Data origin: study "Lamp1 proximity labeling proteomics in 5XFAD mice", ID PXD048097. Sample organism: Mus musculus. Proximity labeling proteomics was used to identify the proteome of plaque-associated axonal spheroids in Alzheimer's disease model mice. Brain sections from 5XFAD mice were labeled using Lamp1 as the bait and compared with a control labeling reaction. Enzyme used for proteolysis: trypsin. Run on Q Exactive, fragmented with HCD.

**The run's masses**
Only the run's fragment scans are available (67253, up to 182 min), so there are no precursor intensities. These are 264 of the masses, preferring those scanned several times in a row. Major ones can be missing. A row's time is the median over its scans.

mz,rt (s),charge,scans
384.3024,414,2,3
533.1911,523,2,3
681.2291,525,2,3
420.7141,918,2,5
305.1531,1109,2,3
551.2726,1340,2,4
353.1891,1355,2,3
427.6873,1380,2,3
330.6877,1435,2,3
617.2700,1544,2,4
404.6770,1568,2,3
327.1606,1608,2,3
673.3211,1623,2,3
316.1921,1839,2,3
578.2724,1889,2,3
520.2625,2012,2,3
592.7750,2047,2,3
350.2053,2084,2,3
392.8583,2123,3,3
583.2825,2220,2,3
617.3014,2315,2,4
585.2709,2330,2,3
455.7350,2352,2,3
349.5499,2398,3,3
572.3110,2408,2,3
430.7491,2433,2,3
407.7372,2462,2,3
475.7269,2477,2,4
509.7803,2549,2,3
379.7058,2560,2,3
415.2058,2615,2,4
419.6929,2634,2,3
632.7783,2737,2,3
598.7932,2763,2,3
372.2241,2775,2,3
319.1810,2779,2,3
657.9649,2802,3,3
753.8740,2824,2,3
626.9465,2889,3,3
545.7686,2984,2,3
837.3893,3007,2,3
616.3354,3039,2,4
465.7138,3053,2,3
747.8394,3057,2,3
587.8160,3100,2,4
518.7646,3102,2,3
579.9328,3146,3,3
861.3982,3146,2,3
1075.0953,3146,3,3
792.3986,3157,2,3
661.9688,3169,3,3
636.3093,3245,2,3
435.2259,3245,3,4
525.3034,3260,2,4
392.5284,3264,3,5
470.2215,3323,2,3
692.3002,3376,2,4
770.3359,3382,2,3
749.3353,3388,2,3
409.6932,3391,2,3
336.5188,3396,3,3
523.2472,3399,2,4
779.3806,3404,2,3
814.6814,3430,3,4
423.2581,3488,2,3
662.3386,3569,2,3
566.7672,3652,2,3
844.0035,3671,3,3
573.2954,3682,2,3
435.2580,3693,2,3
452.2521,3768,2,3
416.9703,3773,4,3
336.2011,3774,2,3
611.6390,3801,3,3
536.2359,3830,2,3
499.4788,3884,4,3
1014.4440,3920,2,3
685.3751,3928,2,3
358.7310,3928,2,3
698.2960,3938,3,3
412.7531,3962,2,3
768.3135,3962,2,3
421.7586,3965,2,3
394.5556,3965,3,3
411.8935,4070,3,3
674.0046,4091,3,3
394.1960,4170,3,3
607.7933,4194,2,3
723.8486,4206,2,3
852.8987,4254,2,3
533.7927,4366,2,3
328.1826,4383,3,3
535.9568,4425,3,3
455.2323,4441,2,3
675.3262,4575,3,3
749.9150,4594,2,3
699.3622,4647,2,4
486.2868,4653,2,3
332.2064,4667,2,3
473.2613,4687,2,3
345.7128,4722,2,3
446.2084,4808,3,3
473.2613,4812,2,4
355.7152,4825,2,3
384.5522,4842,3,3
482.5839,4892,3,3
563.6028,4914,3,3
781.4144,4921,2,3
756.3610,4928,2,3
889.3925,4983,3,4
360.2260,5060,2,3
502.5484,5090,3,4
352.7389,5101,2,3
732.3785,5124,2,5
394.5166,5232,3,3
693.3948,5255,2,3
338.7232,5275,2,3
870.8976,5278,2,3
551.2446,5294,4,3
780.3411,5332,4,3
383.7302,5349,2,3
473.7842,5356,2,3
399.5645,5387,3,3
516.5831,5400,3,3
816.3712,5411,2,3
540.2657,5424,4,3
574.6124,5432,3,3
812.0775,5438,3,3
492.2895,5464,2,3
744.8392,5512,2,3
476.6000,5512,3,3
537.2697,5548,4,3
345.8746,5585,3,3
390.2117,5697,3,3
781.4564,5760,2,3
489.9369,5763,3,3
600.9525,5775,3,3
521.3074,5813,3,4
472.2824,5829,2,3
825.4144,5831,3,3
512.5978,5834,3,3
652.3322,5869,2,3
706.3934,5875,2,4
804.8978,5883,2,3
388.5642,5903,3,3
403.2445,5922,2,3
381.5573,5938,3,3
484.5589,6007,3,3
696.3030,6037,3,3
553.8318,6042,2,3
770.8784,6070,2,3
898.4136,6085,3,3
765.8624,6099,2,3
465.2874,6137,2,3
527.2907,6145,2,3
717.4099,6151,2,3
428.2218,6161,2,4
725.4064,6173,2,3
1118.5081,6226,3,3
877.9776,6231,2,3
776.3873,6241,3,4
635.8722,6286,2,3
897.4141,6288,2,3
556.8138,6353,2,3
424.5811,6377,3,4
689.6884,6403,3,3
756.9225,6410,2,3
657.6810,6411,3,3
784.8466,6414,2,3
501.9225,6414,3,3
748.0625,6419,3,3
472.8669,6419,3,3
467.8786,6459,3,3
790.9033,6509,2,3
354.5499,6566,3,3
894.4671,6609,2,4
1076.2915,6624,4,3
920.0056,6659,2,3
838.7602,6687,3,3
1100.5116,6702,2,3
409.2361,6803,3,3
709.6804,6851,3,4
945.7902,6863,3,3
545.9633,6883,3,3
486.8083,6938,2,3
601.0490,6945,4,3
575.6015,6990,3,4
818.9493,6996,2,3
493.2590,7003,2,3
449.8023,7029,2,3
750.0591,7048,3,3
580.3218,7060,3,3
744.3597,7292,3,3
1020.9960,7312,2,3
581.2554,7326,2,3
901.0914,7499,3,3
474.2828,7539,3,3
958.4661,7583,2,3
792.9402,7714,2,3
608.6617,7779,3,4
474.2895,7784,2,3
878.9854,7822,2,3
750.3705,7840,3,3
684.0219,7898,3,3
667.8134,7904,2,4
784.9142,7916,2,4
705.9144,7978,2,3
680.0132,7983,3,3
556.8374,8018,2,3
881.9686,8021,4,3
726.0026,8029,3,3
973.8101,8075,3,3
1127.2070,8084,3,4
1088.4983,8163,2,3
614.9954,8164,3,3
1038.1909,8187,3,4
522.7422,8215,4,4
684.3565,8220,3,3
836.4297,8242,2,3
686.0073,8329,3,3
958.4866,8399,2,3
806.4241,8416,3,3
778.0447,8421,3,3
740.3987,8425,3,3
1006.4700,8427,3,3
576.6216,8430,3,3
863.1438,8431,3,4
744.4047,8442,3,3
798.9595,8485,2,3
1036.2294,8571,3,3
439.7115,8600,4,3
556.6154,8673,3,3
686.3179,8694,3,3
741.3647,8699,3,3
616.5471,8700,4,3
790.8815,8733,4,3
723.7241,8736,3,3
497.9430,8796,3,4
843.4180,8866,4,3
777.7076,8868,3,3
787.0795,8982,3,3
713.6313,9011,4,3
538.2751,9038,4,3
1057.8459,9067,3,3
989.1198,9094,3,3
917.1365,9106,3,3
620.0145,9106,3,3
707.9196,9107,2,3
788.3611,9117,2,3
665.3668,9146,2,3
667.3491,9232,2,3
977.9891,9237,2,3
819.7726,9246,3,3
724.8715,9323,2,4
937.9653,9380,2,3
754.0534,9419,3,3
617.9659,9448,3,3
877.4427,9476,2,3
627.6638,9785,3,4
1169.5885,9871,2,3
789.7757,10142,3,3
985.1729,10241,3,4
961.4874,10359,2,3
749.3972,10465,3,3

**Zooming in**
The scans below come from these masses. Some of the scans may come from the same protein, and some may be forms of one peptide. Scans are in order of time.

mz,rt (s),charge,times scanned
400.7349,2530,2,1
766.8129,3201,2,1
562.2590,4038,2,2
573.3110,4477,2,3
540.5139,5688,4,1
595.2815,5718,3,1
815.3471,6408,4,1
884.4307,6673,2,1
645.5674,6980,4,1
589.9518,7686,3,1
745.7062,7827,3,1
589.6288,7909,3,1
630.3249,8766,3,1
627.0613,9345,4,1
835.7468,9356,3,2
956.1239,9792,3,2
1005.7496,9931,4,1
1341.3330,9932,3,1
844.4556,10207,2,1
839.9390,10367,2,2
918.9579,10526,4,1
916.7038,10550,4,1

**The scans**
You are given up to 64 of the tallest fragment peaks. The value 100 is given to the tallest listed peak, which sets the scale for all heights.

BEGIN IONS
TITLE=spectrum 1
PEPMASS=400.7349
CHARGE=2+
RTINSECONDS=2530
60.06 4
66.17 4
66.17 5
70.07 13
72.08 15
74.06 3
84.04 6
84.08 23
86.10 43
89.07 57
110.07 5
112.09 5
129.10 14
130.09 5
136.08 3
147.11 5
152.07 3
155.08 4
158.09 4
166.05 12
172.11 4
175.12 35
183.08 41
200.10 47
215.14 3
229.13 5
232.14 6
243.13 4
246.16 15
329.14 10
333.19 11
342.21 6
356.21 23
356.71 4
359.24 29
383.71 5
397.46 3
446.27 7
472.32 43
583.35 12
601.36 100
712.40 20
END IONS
Ions assigned: {"Imm-E-H2O": 84.04, "Imm-L/I": 86.10, "Imm-R-NH3": 112.09, "y1-NH3": 158.09, "a2": 172.11, "y1": 175.12, "b2-NH3": 183.08, "b2": 200.10, "int. EI-CO": 215.14, "y2-NH3": 229.13, "int. EI": 243.13, "y2": 246.16, "b3": 329.14, "y3-NH3": 342.21, "y6-H2O++": 356.21, "y6-NH3++": 356.71, "y3": 359.24, "y4": 472.32, "y5-H2O": 583.35, "y5": 601.36, "y6-NH3": 712.40}
Interpretation: AQEILAR 99%
Protein: Sodium/potassium-transporting ATPase subunit alpha-3 (Atp1a3, Q6PIC6)

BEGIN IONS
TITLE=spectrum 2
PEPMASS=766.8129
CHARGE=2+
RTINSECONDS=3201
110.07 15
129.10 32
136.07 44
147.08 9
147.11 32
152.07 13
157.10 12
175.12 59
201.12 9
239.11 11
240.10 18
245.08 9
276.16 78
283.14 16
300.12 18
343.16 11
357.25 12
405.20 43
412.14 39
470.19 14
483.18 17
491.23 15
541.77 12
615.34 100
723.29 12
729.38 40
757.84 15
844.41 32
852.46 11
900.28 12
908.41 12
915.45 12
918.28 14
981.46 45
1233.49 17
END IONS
Ions assigned: {"Imm-H": 110.07, "a2": 157.10, "y1": 175.12, "int. TH": 239.11, "y2": 276.16, "b3": 300.12, "y3": 405.20, "y8++": 491.23, "y5": 615.34, "y12++": 723.29, "y6": 729.38, "y7": 844.41, "b8-H2O": 900.28, "b8": 918.28, "y8": 981.46, "y10": 1233.49}
Interpretation: SPDC[+47.9847]THDNPLETR 90%
Protein: Sodium/potassium-transporting ATPase subunit alpha-3 (Atp1a3, Q6PIC6)

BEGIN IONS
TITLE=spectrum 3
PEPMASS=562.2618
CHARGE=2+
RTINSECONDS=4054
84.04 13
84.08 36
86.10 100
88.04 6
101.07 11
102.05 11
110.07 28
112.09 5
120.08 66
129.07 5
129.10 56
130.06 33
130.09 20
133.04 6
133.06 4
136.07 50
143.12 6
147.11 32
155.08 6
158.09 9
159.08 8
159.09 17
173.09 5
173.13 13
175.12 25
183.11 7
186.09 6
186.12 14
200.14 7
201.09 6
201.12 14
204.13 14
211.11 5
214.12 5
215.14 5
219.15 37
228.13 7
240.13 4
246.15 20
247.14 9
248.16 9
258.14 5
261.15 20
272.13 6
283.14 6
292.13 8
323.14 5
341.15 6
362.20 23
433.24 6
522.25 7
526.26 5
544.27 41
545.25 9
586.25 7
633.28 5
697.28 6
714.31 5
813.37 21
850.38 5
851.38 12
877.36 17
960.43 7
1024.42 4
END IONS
Ions assigned: {"Imm-E-H2O": 84.04, "Imm-K-NH3": 84.08, "Imm-Q": 101.07, "Imm-E": 102.05, "Imm-F": 120.08, "y1-H2O": 129.10, "y1-NH3": 130.09, "Imm-Y": 136.07, "y1": 147.11, "a2": 219.15, "b2": 247.14, "y2-H2O": 258.14, "y4-CH4SO": 522.25, "y4": 586.25, "y5-NH3": 697.28, "y5": 714.31, "y6-CH4SO": 813.37, "y6": 877.36, "y7-CH4SO": 960.43, "y7": 1024.42}
Interpretation: VFYQM[+15.9949]YEK 99%
Protein: Isoleucine--tRNA ligase, mitochondrial (Iars2, Q8BIJ6)

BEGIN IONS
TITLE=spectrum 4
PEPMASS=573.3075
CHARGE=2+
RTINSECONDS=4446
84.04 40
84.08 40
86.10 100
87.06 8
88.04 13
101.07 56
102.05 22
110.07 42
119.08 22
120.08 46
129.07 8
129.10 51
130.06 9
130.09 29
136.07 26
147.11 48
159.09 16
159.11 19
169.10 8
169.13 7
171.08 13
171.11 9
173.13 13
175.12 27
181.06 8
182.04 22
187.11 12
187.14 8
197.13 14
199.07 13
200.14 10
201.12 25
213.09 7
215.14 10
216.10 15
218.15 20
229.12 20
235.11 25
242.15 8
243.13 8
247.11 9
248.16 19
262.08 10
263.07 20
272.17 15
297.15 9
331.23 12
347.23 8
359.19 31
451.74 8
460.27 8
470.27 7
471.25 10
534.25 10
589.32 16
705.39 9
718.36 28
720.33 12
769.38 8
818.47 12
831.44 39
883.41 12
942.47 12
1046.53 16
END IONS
Ions assigned: {"Imm-E-H2O": 84.04, "Imm-K-NH3": 84.08, "Imm-L/I": 86.10, "Imm-Q": 101.07, "Imm-E": 102.05, "y1-H2O": 129.10, "y1-NH3": 130.09, "y1": 147.11, "a2": 159.11, "b2-H2O": 169.10, "b2": 187.11, "y2-H2O": 200.14, "y2-NH3": 201.12, "y2": 218.15, "b3-H2O": 297.15, "y3": 331.23, "y4": 460.27, "y8-H2O++": 471.25, "y5": 589.32, "y6": 718.36, "y7": 831.44, "y8-NH3": 942.47, "y9": 1046.53}
Interpretation: VSQLEEELAK 99%
Protein: Golgb1 protein (Golgb1, B2RWW2)

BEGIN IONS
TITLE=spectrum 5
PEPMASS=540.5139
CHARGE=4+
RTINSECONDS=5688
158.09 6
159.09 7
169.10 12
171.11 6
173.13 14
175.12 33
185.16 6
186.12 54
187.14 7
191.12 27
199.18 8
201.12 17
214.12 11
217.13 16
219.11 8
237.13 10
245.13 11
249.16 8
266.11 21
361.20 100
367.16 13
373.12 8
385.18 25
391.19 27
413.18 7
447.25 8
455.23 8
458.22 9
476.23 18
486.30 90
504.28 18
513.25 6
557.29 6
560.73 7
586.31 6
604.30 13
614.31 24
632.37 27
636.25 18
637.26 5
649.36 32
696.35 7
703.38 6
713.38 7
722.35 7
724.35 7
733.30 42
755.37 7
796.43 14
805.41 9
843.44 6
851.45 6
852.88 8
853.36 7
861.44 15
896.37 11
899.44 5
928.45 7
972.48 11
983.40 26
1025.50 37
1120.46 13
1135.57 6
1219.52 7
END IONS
Ions assigned: {"y1-NH3": 158.09, "Imm-W": 159.09, "y1": 175.12, "a2": 186.12, "b2": 214.12, "y2": 361.20, "y5++": 367.16, "int. PC[+57.0215]D": 373.12, "y3": 476.23, "y8++": 560.73, "y4": 636.25, "b6-NH3": 696.35, "b6": 713.38, "y5": 733.30, "y13++": 852.88, "y6": 896.37, "y7": 983.40, "y8": 1120.46, "y9": 1219.52}
Interpretation: NVLKEENIVHSYPC[+57.0215]DWR 99%
Protein: Isoleucine--tRNA ligase, mitochondrial (Iars2, Q8BIJ6)

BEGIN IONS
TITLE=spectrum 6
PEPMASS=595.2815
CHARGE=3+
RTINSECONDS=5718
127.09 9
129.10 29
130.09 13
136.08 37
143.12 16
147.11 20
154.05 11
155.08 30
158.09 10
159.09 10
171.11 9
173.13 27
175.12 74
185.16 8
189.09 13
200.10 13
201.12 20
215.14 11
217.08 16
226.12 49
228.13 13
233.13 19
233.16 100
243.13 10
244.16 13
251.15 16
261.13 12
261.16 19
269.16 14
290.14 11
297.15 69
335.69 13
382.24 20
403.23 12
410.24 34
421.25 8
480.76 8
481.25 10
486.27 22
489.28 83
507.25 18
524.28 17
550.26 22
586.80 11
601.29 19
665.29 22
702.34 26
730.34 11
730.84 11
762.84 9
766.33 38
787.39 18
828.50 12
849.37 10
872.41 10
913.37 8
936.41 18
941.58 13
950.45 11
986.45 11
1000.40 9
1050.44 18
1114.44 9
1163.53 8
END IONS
Ions assigned: {"y1-NH3": 158.09, "y1": 175.12, "int. GAA": 200.10, "int. PGA": 226.12, "a2": 233.16, "b2": 261.16, "y2": 290.14, "int. PGAA": 297.15, "y3": 403.23, "int. PGAAL": 410.24, "b5": 486.27, "int. PGAALN": 524.28, "y4": 550.26, "y5-CH4SO": 601.29, "y5": 665.29, "y6-CH4SO": 702.34, "y6": 766.33, "y7-CH4SO": 849.37, "y7": 913.37, "y8-CH4SO": 936.41, "y8": 1000.40, "y9-CH4SO": 1050.44, "y9": 1114.44, "y10-CH4SO": 1163.53}
Interpretation: FIPGAALNSM[+15.9949]TDM[+15.9949]LDR 99%
Protein: Isoleucine--tRNA ligase, mitochondrial (Iars2, Q8BIJ6)

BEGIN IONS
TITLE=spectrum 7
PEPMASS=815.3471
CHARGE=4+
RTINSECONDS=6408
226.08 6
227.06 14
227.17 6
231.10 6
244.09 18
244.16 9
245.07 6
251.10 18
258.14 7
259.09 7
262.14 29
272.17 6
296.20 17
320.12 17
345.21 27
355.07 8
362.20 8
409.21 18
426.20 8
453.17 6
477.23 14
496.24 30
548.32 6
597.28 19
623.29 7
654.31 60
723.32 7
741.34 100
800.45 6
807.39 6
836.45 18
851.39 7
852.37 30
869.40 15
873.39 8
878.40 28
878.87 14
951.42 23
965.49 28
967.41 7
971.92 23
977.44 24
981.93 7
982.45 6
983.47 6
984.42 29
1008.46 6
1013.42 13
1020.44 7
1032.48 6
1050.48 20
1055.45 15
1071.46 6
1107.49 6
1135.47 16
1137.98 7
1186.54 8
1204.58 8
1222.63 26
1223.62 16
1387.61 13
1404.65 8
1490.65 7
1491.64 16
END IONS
Ions assigned: {"int. ED-H2O": 227.06, "int. TE": 231.10, "int. DQ": 244.09, "int. ED": 245.07, "y2": 262.14, "y3": 409.21, "y8-H2O++": 426.20, "int. HEAD": 453.17, "y4": 496.24, "y5": 597.28, "y6": 654.31, "y7-H2O": 723.32, "y7": 741.34, "y8-H2O": 851.39, "y8-NH3": 852.37, "y8": 869.40, "b14++": 878.87, "y9-NH3": 967.41, "b16++": 971.92, "y9": 984.42, "b17-H2O++": 1013.42, "b8": 1020.44, "b9-CH4SO": 1071.46, "b9": 1135.47, "b12": 1490.65, "b12 M+1": 1491.64}
Interpretation: MTVAHM[+15.9949]WFDNQIHEADTTEDQSGTSFDK isolated at M+1 65%
Protein: Sodium/potassium-transporting ATPase subunit alpha-3 (Atp1a3, Q6PIC6), if the peptide is right

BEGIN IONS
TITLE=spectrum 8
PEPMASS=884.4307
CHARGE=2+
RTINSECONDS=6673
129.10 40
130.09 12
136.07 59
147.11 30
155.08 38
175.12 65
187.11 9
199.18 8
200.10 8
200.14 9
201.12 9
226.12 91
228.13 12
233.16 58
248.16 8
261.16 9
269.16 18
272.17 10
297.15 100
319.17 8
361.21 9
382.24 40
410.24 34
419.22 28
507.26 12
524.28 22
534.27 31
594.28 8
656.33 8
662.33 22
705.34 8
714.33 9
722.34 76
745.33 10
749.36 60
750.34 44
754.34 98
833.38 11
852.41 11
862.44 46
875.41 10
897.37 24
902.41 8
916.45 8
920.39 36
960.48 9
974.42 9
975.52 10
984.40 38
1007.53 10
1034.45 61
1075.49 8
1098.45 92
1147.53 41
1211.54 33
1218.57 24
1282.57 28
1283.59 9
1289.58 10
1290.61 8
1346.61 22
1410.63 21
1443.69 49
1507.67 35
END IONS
Compared with scan 6, the neutral mass is about 15.98 Da lighter. Shared peaks include scan 6's b2 and y1. Moved by the same mass: that scan's y6 to 750.34, y7 to 897.37, y8 to 984.40, y9 to 1098.45.
Ions assigned: {"y1": 175.12, "int. GAA": 200.10, "int. PGA": 226.12, "a2": 233.16, "b2": 261.16, "int. PGAA": 297.15, "int. PGAAL": 410.24, "int. PGAALN": 524.28, "y4": 534.27, "y14-CH4SO++": 722.34, "y14-H2O++": 745.33, "y6": 750.34, "y14++": 754.34, "y7-CH4SO": 833.38, "p-H2O++": 875.41, "y7": 897.37, "y8": 984.40, "y9-CH4SO": 1034.45, "y9": 1098.45, "y10-CH4SO": 1147.53, "y10": 1211.54, "y11-CH4SO": 1218.57, "y11": 1282.57, "y13": 1410.63, "y14-CH4SO": 1443.69, "y14": 1507.67}
Interpretation: FIPGAALNSM[+15.9949]TDMLDR 90%
Protein: Isoleucine--tRNA ligase, mitochondrial (Iars2, Q8BIJ6)

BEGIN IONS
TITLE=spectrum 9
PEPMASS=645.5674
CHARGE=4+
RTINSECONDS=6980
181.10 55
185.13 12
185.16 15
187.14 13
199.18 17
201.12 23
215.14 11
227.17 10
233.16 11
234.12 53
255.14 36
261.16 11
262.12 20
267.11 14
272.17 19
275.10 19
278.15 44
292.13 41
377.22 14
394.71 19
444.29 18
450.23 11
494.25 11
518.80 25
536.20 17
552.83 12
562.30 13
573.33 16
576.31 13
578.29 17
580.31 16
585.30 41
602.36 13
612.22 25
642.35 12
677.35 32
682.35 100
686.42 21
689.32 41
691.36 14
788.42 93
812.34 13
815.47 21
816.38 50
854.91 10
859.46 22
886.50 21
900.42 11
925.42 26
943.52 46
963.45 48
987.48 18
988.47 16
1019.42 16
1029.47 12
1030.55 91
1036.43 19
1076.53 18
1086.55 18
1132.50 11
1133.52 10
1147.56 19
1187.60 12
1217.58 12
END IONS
Ions assigned: {"b2-NH3": 275.10, "y2": 278.15, "b2": 292.13, "y3": 377.22, "y8++": 518.80, "y9++": 576.31, "y11++": 682.35, "y14++": 854.91}
Interpretation: YQLSIHETEDPN[+0.9840]DNRYLLVMK 85%
Protein: Sodium/potassium-transporting ATPase subunit alpha-3 (Atp1a3, Q6PIC6)

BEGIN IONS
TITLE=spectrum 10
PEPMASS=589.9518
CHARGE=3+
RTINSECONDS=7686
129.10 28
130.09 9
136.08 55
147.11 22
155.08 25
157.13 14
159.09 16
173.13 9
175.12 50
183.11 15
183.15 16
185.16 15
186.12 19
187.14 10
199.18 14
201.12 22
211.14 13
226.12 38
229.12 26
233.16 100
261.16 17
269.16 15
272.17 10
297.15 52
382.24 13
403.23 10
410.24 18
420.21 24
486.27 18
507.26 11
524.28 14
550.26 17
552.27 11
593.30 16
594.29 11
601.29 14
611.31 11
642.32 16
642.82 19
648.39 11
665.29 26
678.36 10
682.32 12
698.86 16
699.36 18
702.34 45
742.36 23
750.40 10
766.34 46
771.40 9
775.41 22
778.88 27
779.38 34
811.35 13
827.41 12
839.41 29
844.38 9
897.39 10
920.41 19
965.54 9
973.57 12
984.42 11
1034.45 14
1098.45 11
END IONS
The same neutral mass as scan 8, in a different charge state, but 17 min later. A modification may sit on another residue here, which would move the fragments between the two sites. Recurring here: scan 8's b2, y1, y7, y8 and y9.
Ions assigned: {"y1": 175.12, "int. PGA": 226.12, "a2": 233.16, "b2": 261.16, "int. PGAA": 297.15, "y3": 403.23, "int. PGAAL": 410.24, "b5": 486.27, "int. PGAALN": 524.28, "y4": 550.26, "y5-CH4SO": 601.29, "y5": 665.29, "y6-CH4SO": 702.34, "y6": 766.34, "y7": 897.39, "y8-CH4SO": 920.41, "y8": 984.42, "y9-CH4SO": 1034.45, "y9": 1098.45}
Interpretation: FIPGAALNSMTDM[+15.9949]LDR 99%
Protein: Isoleucine--tRNA ligase, mitochondrial (Iars2, Q8BIJ6)

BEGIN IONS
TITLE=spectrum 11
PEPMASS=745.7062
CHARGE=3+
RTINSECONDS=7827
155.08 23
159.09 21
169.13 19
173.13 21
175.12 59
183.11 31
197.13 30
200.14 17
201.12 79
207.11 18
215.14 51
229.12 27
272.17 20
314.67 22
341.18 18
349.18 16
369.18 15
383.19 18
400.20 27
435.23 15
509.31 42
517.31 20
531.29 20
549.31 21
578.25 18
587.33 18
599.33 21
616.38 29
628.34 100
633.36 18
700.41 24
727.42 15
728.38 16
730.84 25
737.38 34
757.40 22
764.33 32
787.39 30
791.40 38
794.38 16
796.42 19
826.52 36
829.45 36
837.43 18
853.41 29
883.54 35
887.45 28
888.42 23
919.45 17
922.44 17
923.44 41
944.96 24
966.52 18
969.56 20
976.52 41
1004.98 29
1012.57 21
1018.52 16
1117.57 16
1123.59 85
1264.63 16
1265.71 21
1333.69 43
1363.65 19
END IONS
Ions assigned: {"y1": 175.12, "a2": 215.14, "y14-NH3++": 794.38, "y15++": 853.41, "y8": 919.45, "b17-NH3++": 922.44, "y17-NH3++": 944.96, "y9": 1018.52, "y12": 1363.65}
Interpretation: EISSLTQLSEEVKESAEEAR 90%
Protein: Golgb1 protein (Golgb1, B2RWW2)

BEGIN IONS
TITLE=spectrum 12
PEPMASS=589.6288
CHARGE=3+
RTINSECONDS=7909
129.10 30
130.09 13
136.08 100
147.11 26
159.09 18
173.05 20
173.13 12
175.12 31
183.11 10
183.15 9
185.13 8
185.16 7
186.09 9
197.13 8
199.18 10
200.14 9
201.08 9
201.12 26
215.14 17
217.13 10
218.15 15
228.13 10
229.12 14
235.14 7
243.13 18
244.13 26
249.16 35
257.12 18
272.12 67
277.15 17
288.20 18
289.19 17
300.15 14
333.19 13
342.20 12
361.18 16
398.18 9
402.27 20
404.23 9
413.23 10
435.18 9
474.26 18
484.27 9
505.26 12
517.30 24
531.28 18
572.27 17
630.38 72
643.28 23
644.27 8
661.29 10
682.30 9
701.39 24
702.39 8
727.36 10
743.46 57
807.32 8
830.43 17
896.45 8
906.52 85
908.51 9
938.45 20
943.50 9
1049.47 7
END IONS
Ions assigned: {"Imm-Y": 136.08, "y1": 175.12, "b2": 201.08, "int. LGG": 228.13, "int. ELG": 300.15, "y7-H2O++": 342.20, "y3": 361.18, "y4": 474.26, "y5": 531.28, "b6-H2O": 643.28, "b6-NH3": 644.27, "b6": 661.29, "y7": 701.39, "b7-NH3": 807.32, "y8": 830.43, "y9": 943.50, "b9-NH3": 1049.47}
Interpretation: EAFQNAYLELGGLGER 99%
Protein: Sodium/potassium-transporting ATPase subunit alpha-3 (Atp1a3, Q6PIC6)

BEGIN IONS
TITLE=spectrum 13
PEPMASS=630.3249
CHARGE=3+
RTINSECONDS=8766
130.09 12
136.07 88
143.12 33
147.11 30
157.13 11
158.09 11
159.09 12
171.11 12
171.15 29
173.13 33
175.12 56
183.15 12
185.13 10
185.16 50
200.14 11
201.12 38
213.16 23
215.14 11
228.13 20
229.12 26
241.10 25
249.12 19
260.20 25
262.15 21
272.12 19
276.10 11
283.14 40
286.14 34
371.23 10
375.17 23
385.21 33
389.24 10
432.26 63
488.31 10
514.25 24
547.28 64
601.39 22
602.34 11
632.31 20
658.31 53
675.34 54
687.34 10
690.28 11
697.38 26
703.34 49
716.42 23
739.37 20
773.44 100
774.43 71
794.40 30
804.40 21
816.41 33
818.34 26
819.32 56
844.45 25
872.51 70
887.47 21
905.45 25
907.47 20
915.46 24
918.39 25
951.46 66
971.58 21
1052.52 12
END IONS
Ions assigned: {"y1-NH3": 130.09, "y1": 147.11, "y2": 260.20, "int. VGD": 272.12, "b2": 276.10, "int. VN[+0.9840]A": 286.14, "y3-H2O": 371.23, "b3": 375.17, "int. VGDL": 385.21, "y3": 389.24, "y4": 488.31, "y5": 601.39, "b6": 690.28, "y6": 716.42, "y7": 773.44, "b7": 819.32, "y8": 872.51, "b8": 918.39, "y9": 971.58, "b10-CH4SO": 1052.52}
Interpretation: M[+15.9949]QVN[+0.9840]AEEVVVGDLVEIK 95%
Protein: Sodium/potassium-transporting ATPase subunit alpha-3 (Atp1a3, Q6PIC6)

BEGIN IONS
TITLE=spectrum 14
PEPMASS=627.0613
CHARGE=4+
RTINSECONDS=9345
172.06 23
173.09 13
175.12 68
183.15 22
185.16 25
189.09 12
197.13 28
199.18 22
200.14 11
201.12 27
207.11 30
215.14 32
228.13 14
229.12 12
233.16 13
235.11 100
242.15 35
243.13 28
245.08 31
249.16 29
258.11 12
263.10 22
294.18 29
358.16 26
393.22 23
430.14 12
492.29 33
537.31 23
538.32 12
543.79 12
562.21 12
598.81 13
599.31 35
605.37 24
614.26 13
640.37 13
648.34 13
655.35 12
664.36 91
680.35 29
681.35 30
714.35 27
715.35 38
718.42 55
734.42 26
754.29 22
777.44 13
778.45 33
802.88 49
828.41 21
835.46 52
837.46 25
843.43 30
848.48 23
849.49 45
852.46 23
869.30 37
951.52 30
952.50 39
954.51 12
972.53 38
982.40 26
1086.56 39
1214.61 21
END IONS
Ions assigned: {"y1": 175.12, "a2": 235.11, "b2": 263.10, "int. IDE": 358.16, "y3": 393.22, "y4": 492.29, "y9++": 543.79, "b5-H2O": 562.21, "y10-H2O++": 598.81, "y10-NH3++": 599.31, "y5": 605.37, "y11-H2O++": 655.35, "y11++": 664.36, "y6": 734.42, "y7": 835.46, "y8-H2O": 954.51, "y8": 972.53, "y9": 1086.56, "y10": 1214.61}
Interpretation: DFTSEQIDEILQNHTEIVFAR 99%
Protein: Sodium/potassium-transporting ATPase subunit alpha-3 (Atp1a3, Q6PIC6)

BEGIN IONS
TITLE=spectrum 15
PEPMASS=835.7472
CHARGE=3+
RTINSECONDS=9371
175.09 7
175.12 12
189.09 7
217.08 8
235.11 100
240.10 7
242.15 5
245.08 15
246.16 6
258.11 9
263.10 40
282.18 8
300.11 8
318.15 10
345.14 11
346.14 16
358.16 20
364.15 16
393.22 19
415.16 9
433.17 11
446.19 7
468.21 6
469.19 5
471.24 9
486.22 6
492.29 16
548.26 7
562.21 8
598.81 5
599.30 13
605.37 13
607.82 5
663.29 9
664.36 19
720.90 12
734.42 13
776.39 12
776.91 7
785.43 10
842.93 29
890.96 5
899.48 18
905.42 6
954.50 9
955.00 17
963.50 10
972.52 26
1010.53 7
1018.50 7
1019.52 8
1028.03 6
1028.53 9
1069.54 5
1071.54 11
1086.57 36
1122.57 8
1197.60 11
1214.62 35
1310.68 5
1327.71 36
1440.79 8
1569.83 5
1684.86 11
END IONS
Same neutral mass as scan 14, at another charge and at about the same time. The peaks in common include that scan's y3, y4, y5, y6, y8, y9, y10 and y11++.
Ions assigned: {"y1": 175.12, "int. TS": 189.09, "int. SE": 217.08, "a2": 235.11, "int. EQ-H2O": 240.10, "int. QI": 242.15, "int. DE": 245.08, "y2": 246.16, "int. EQ": 258.11, "b2": 263.10, "int. SEQ": 345.14, "b3-H2O": 346.14, "int. IDE": 358.16, "b3": 364.15, "y3": 393.22, "b4-H2O": 433.17, "int. TSEQ": 446.19, "int. IDEI": 471.24, "int. EQID": 486.22, "y4": 492.29, "b5-H2O": 562.21, "y10-H2O++": 598.81, "y10-NH3++": 599.30, "y5": 605.37, "y10++": 607.82, "y11++": 664.36, "y12++": 720.90, "y6": 734.42, "y13-NH3++": 776.91, "y14++": 842.93, "y15-NH3++": 890.96, "y15++": 899.48, "y16-NH3++": 955.00, "y16++": 963.50, "y8": 972.52, "y17-NH3++": 1019.52, "y17++": 1028.03, "y17++ M+1": 1028.53, "y9-NH3": 1069.54, "y18++": 1071.54, "y9": 1086.57, "y10-NH3": 1197.60, "y10": 1214.62, "y11-NH3": 1310.68, "y11": 1327.71, "y12": 1440.79, "y13": 1569.83, "y14": 1684.86}
Interpretation: DFTSEQIDEILQNHTEIVFAR 99%
Protein: Sodium/potassium-transporting ATPase subunit alpha-3 (Atp1a3, Q6PIC6)
Apparently also in the isolation window: IAPALISSGISVVEQEKLDNLM[+15.9949]LELDGTENK/4 at m/z 836.44, with b3 282.18, y5 548.26, y6 663.29, y8 905.42, y9 1018.50

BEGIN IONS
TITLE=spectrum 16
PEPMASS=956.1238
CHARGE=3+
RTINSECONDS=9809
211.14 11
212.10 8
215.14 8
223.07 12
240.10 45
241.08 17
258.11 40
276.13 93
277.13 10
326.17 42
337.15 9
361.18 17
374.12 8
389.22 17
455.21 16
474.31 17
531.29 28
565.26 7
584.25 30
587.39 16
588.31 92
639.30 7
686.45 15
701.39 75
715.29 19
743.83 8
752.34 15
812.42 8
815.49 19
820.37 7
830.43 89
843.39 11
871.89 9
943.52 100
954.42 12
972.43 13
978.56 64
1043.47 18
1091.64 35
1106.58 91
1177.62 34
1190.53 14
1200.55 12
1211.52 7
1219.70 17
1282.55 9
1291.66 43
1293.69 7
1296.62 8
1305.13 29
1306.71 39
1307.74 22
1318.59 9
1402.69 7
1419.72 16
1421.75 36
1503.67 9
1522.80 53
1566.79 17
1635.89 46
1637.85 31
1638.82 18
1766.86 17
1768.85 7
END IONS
Compared with scan 12, the neutral mass is about 1099.49 Da heavier. Recurring here: that scan's y3, y5, y7, y8 and y9.
Ions assigned: {"int. PL": 211.14, "b2-H2O": 240.10, "b2-NH3": 241.08, "b2": 258.11, "int. FQ": 276.13, "int. PLD": 326.17, "b3-H2O": 337.15, "y3": 361.18, "int. DEE": 374.12, "int. PLDE": 455.21, "y5": 531.29, "b5-H2O": 565.26, "int. PLDEE": 584.25, "y6": 588.31, "y7": 701.39, "int. PLDEEM": 715.29, "y8-H2O": 812.42, "y8": 830.43, "b15-H2O++": 871.89, "y9": 943.52, "y10": 1106.58, "y11": 1177.62, "b10-H2O": 1211.52, "b11-H2O": 1282.55, "y12": 1291.66, "y23-NH3++": 1296.62, "y23++": 1305.13, "y13-NH3": 1402.69, "y13": 1419.72, "y14": 1566.79, "y16": 1766.86}
Interpretation: EQPLDEEMKEAFQNAYLELGGLGER 99%
Protein: Sodium/potassium-transporting ATPase subunit alpha-3 (Atp1a3, Q6PIC6)

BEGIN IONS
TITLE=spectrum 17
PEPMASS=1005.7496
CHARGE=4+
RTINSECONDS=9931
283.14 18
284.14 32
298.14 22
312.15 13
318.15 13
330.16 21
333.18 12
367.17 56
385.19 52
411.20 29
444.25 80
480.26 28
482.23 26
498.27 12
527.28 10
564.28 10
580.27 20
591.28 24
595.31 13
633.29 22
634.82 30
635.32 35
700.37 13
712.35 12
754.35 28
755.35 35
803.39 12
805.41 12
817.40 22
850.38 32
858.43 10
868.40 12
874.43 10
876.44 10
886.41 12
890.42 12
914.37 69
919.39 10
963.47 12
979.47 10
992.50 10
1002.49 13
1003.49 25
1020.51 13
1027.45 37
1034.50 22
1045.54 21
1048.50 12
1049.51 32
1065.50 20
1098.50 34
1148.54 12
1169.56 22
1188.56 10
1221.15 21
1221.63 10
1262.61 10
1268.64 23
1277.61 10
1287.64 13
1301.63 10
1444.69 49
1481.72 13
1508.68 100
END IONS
Ions assigned: {"int. PAN": 283.14, "int. PEA": 298.14, "b3-H2O": 312.15, "b3": 330.16, "int. PWT-H2O": 367.17, "int. PWT": 385.19, "int. PANQ": 411.20, "y4": 444.25, "int. PANQA": 482.23, "y5-CH4SO": 527.28, "y5": 591.28, "b7-H2O": 712.35, "y6": 754.35, "b8": 817.40, "y7-CH4SO": 850.38, "b9-H2O": 886.41, "y7": 914.37, "y17++": 1003.49, "y8": 1027.45, "y9-CH4SO": 1034.50, "y9": 1098.50, "b12-H2O": 1169.56, "b13-H2O": 1268.64, "y13-CH4SO": 1444.69, "y13": 1508.68}
Interpretation: LESLTDASSPVSVLVWTTQPWTIPANQAIC[+57.0215]YM[+15.9949]PEAK 90%
Protein: Isoleucine--tRNA ligase, mitochondrial (Iars2, Q8BIJ6)
Apparently also in the isolation window: VSM[+15.9949]ELGGLAPFIVFDSANVDQAVAGAMASK/3 at m/z 1004.50, with y6 564.28, b6 633.29, y7 635.32, b8 803.39, b9 874.43, y11 1048.50

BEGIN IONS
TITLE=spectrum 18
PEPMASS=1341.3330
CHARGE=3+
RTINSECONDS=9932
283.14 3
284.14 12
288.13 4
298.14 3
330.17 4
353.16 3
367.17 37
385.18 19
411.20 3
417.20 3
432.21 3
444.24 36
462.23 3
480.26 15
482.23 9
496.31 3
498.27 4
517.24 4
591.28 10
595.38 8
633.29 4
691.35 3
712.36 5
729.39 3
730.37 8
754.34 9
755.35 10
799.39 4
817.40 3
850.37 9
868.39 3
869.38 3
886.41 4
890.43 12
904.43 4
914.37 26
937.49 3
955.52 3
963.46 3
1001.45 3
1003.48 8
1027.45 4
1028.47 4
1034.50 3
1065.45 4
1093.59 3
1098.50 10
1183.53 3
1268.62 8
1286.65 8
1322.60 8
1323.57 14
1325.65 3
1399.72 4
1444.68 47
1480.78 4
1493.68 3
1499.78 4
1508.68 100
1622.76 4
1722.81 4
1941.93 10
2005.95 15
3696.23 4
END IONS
Ions assigned: {"int. PAN": 283.14, "int. PW": 284.14, "int. WT": 288.13, "int. PEA": 298.14, "b3": 330.17, "int. PWT-H2O": 367.17, "int. PWT": 385.18, "int. PANQ": 411.20, "int. SLTD": 417.20, "y4": 444.24, "int. PANQA": 482.23, "int. PVSVL": 496.31, "int. PWTI": 498.27, "int. WTTQ": 517.24, "y5": 591.28, "int. PVSVLV": 595.38, "b7-H2O": 712.36, "b7": 730.37, "y6": 754.34, "y6 M+1": 755.35, "b8-H2O": 799.39, "b8": 817.40, "y7-CH4SO": 850.37, "b9-H2O": 886.41, "b9": 904.43, "y7": 914.37, "y8-CH4SO": 963.46, "y17++": 1003.48, "y8": 1027.45, "y9-CH4SO": 1034.50, "y9": 1098.50, "b13-H2O": 1268.62, "b13": 1286.65, "y11-H2O": 1322.60, "y11-NH3": 1323.57, "b14": 1399.72, "y13-CH4SO": 1444.68, "b15-H2O": 1480.78, "y13": 1508.68, "y15": 1722.81, "y17": 2005.95}
Interpretation: LESLTDASSPVSVLVWTTQPWTIPANQAIC[+57.0215]YM[+15.9949]PEAK isolated at M+2 90%
Protein: Isoleucine--tRNA ligase, mitochondrial (Iars2, Q8BIJ6)

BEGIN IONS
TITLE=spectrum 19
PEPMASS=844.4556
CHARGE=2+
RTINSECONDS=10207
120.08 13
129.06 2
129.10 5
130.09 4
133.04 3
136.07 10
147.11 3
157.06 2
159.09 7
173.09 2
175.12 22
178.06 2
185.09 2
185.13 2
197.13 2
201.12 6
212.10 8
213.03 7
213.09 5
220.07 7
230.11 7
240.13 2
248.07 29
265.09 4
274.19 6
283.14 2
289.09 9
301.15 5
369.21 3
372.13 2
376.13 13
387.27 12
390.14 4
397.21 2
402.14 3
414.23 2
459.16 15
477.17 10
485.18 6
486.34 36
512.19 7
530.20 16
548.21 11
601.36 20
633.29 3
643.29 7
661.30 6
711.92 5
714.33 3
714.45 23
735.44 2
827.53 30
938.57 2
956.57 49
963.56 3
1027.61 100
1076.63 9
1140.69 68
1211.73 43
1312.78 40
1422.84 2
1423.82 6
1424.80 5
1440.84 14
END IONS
Ions assigned: {"Imm-C(cam)": 133.04, "int. TA": 173.09, "y1": 175.12, "int. AL": 185.13, "int. QT-H2O": 212.10, "a2": 220.07, "int. QT": 230.11, "b2": 248.07, "y2": 274.19, "int. QTA-H2O": 283.14, "int. C[+57.0215]Q": 289.09, "int. QTA": 301.15, "int. C[+57.0215]QT-H2O": 372.13, "b3": 376.13, "y3": 387.27, "int. C[+57.0215]QT": 390.14, "int. QTAL": 414.23, "b4-H2O": 459.16, "b4": 477.17, "y4": 486.34, "b5-H2O": 530.20, "b5": 548.21, "y5": 601.36, "b6-H2O": 643.29, "y13-H2O++": 711.92, "b7-H2O": 714.33, "y6": 714.45, "y7": 827.53, "y8": 956.57, "y9": 1027.61, "y10": 1140.69, "y11": 1211.73, "y12": 1312.78, "y13-NH3": 1423.82, "y13": 1440.84}
Interpretation: SC[+57.0215]QTALAEILDVLVR 99%
Protein: Isoleucine--tRNA ligase, mitochondrial (Iars2, Q8BIJ6)

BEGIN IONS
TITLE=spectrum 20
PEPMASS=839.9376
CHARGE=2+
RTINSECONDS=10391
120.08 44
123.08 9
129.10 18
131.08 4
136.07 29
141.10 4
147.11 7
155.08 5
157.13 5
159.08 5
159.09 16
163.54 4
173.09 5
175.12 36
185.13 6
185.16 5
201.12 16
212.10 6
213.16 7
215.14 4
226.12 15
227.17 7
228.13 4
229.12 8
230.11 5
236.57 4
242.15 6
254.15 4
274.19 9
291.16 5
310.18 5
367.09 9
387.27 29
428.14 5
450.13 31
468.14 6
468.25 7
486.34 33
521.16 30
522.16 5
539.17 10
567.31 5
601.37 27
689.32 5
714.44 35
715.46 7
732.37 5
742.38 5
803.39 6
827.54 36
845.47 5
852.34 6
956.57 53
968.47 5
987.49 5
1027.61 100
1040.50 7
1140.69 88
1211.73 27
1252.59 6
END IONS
Relative to scan 19, this peptide measures about 9.04 Da lighter. Recurring here: scan 19's y4, y5, y6, y7, y8, y9, y10 and y11. Moved by the same mass: scan 19's b3 to 367.09, b4 to 468.14, b5 to 539.17.
Ions assigned: {"int. TA-H2O": 155.08, "int. AL-CO": 157.13, "int. TA": 173.09, "y1": 175.12, "int. AL": 185.13, "int. VL-CO": 185.16, "int. LD-CO": 201.12, "int. QT-H2O": 212.10, "int. VL": 213.16, "int. IL": 227.17, "int. LD": 229.12, "int. QT": 230.11, "y2": 274.19, "b3": 367.09, "y3": 387.27, "b4-H2O": 450.13, "b4": 468.14, "y4": 486.34, "b5-H2O": 521.16, "b5": 539.17, "y5": 601.37, "y6": 714.44, "y7": 827.54, "b8": 852.34, "y8": 956.57, "y9": 1027.61, "y10": 1140.69, "y11": 1211.73}
Interpretation: SC[+47.9847]QTALAEILDVLVR 85%
Protein: Isoleucine--tRNA ligase, mitochondrial (Iars2, Q8BIJ6)

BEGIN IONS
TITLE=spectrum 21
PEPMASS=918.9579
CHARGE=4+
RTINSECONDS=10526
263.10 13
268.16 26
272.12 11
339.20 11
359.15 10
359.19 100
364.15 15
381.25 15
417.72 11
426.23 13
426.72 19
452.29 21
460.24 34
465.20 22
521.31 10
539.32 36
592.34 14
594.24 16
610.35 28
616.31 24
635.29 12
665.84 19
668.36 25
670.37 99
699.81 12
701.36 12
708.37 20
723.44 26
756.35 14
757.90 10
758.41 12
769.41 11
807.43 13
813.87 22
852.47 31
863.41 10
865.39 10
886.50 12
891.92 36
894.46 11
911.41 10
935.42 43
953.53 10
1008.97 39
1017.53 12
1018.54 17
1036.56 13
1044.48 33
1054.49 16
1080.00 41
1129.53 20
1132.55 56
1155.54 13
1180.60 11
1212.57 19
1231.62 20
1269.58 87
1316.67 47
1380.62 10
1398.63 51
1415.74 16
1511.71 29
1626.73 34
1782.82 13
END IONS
Ions assigned: {"int. FD": 263.10, "int. APV": 268.16, "int. GVD": 272.12, "int. APVA": 339.20, "int. SGVD": 359.15, "y3": 359.19, "int. TFD": 364.15, "b4": 381.25, "int. PVASA": 426.23, "b5": 452.29, "y4": 460.24, "int. TTFD": 465.20, "b6-H2O": 521.31, "b6": 539.32, "b7-H2O": 592.34, "b7": 610.35, "y12++": 635.29, "y6": 670.37, "y13++": 699.81, "b8": 723.44, "y14++": 756.35, "y7": 807.43, "y15++": 813.87, "y16++": 863.41, "y17++": 891.92, "y8": 894.46, "y18++": 935.42, "b10": 953.53, "y19++": 1008.97, "b11-H2O": 1036.56, "y20++": 1044.48, "y9": 1054.49, "y21++": 1080.00, "y22++": 1129.53, "y10": 1155.54, "y11": 1212.57, "y12": 1269.58, "b13": 1316.67, "y13-H2O": 1380.62, "y13": 1398.63, "b14": 1415.74, "y14": 1511.71, "y15": 1626.73, "y17": 1782.82}
Interpretation: IAPVASALETTFDVVAAFSGVDLEGGTC[+57.0215]SHPLTPDK 99%
Protein: Isoleucine--tRNA ligase, mitochondrial (Iars2, Q8BIJ6)

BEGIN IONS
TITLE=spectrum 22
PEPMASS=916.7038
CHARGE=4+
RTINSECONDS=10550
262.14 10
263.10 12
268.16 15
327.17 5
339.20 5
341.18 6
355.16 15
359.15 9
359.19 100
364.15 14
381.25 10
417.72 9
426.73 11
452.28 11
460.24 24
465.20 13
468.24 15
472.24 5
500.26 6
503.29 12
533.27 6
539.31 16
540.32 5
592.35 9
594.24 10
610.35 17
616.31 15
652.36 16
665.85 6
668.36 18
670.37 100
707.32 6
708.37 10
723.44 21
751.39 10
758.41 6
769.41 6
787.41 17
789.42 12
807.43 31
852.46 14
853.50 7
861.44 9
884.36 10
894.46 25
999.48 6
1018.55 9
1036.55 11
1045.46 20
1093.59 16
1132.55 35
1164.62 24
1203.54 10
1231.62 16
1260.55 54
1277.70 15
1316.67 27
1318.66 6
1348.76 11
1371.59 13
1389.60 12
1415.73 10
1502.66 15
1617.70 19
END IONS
Relative to scan 21, the neutral mass is about 9.02 Da lighter. Recurring here: that scan's b8, b13, b14, y3, y4, y6, y7 and y8. Moved by the same mass: scan 21's y9 to 1045.46, y12 to 1260.55, y13 to 1389.60, y14 to 1502.66, y15 to 1617.70.
Ions assigned: {"y2": 262.14, "int. FD": 263.10, "int. APV": 268.16, "int. APVA": 339.20, "y3-H2O": 341.18, "int. SGVD": 359.15, "y3": 359.19, "int. TFD": 364.15, "b4": 381.25, "b5": 452.28, "y4": 460.24, "int. TTFD": 465.20, "b6": 539.31, "b7-H2O": 592.35, "b7": 610.35, "y6-H2O": 652.36, "y6": 670.37, "b8": 723.44, "y7-H2O": 789.42, "y7": 807.43, "y8": 894.46, "b11-H2O": 1036.55, "y9": 1045.46, "y12": 1260.55, "b13": 1316.67, "y13-H2O": 1371.59, "y13": 1389.60, "b14": 1415.73, "y14": 1502.66, "y15": 1617.70}
Interpretation: IAPVASALETTFDVVAAFSGVDLEGGTC[+47.9847]SHPLTPDK 90%
Protein: Isoleucine--tRNA ligase, mitochondrial (Iars2, Q8BIJ6)

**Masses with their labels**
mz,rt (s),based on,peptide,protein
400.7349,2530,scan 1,AQEILAR,Atp1a3
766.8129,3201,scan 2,SPDC[+47.9847]THDNPLETR,Atp1a3
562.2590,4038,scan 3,VFYQM[+15.9949]YEK,Iars2
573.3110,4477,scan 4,VSQLEEELAK,Golgb1
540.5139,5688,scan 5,NVLKEENIVHSYPC[+57.0215]DWR,Iars2
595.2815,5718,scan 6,FIPGAALNSM[+15.9949]TDM[+15.9949]LDR,Iars2
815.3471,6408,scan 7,MTVAHM[+15.9949]WFDNQIHEADTTEDQSGTSFDK isolated at M+1 (uncertain),"Atp1a3, if the peptide is right"
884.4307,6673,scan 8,FIPGAALNSM[+15.9949]TDMLDR,Iars2
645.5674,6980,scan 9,YQLSIHETEDPN[+0.9840]DNRYLLVMK,Atp1a3
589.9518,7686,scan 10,FIPGAALNSMTDM[+15.9949]LDR,Iars2
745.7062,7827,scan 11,EISSLTQLSEEVKESAEEAR,Golgb1
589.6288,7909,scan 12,EAFQNAYLELGGLGER,Atp1a3
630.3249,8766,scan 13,M[+15.9949]QVN[+0.9840]AEEVVVGDLVEIK,Atp1a3
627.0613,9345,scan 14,DFTSEQIDEILQNHTEIVFAR,Atp1a3
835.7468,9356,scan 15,DFTSEQIDEILQNHTEIVFAR,Atp1a3
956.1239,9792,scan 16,EQPLDEEMKEAFQNAYLELGGLGER,Atp1a3
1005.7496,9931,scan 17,LESLTDASSPVSVLVWTTQPWTIPANQAIC[+57.0215]YM[+15.9949]PEAK,Iars2
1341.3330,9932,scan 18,LESLTDASSPVSVLVWTTQPWTIPANQAIC[+57.0215]YM[+15.9949]PEAK isolated at M+2,Iars2
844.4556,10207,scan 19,SC[+57.0215]QTALAEILDVLVR,Iars2
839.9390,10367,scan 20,SC[+47.9847]QTALAEILDVLVR,Iars2
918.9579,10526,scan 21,IAPVASALETTFDVVAAFSGVDLEGGTC[+57.0215]SHPLTPDK,Iars2
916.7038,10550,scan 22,IAPVASALETTFDVVAAFSGVDLEGGTC[+47.9847]SHPLTPDK,Iars2

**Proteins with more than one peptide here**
- Scans 1, 2, 9, 12, 13, 14, 15 and 16: 7 peptides of Sodium/potassium-transporting ATPase subunit alpha-3 (Atp1a3, Q6PIC6). These scans cover residues 58-64, 168-184, 218-230, 478-498, 517-541 and 662-682 of its 1013 residues. Scan 7 may belong here too.
- Scans 3, 5, 6, 8, 10, 17, 18, 19, 20, 21 and 22: 6 peptides of Isoleucine--tRNA ligase, mitochondrial (Iars2, Q8BIJ6). These scans cover residues 226-233, 282-317, 337-372, 452-468, 501-516 and 818-832 of its 1012 residues.
- Scans 4 and 11: 2 peptides of Golgb1 protein (Golgb1, B2RWW2). These scans cover residues 718-737 and 1003-1012 of its 3238 residues.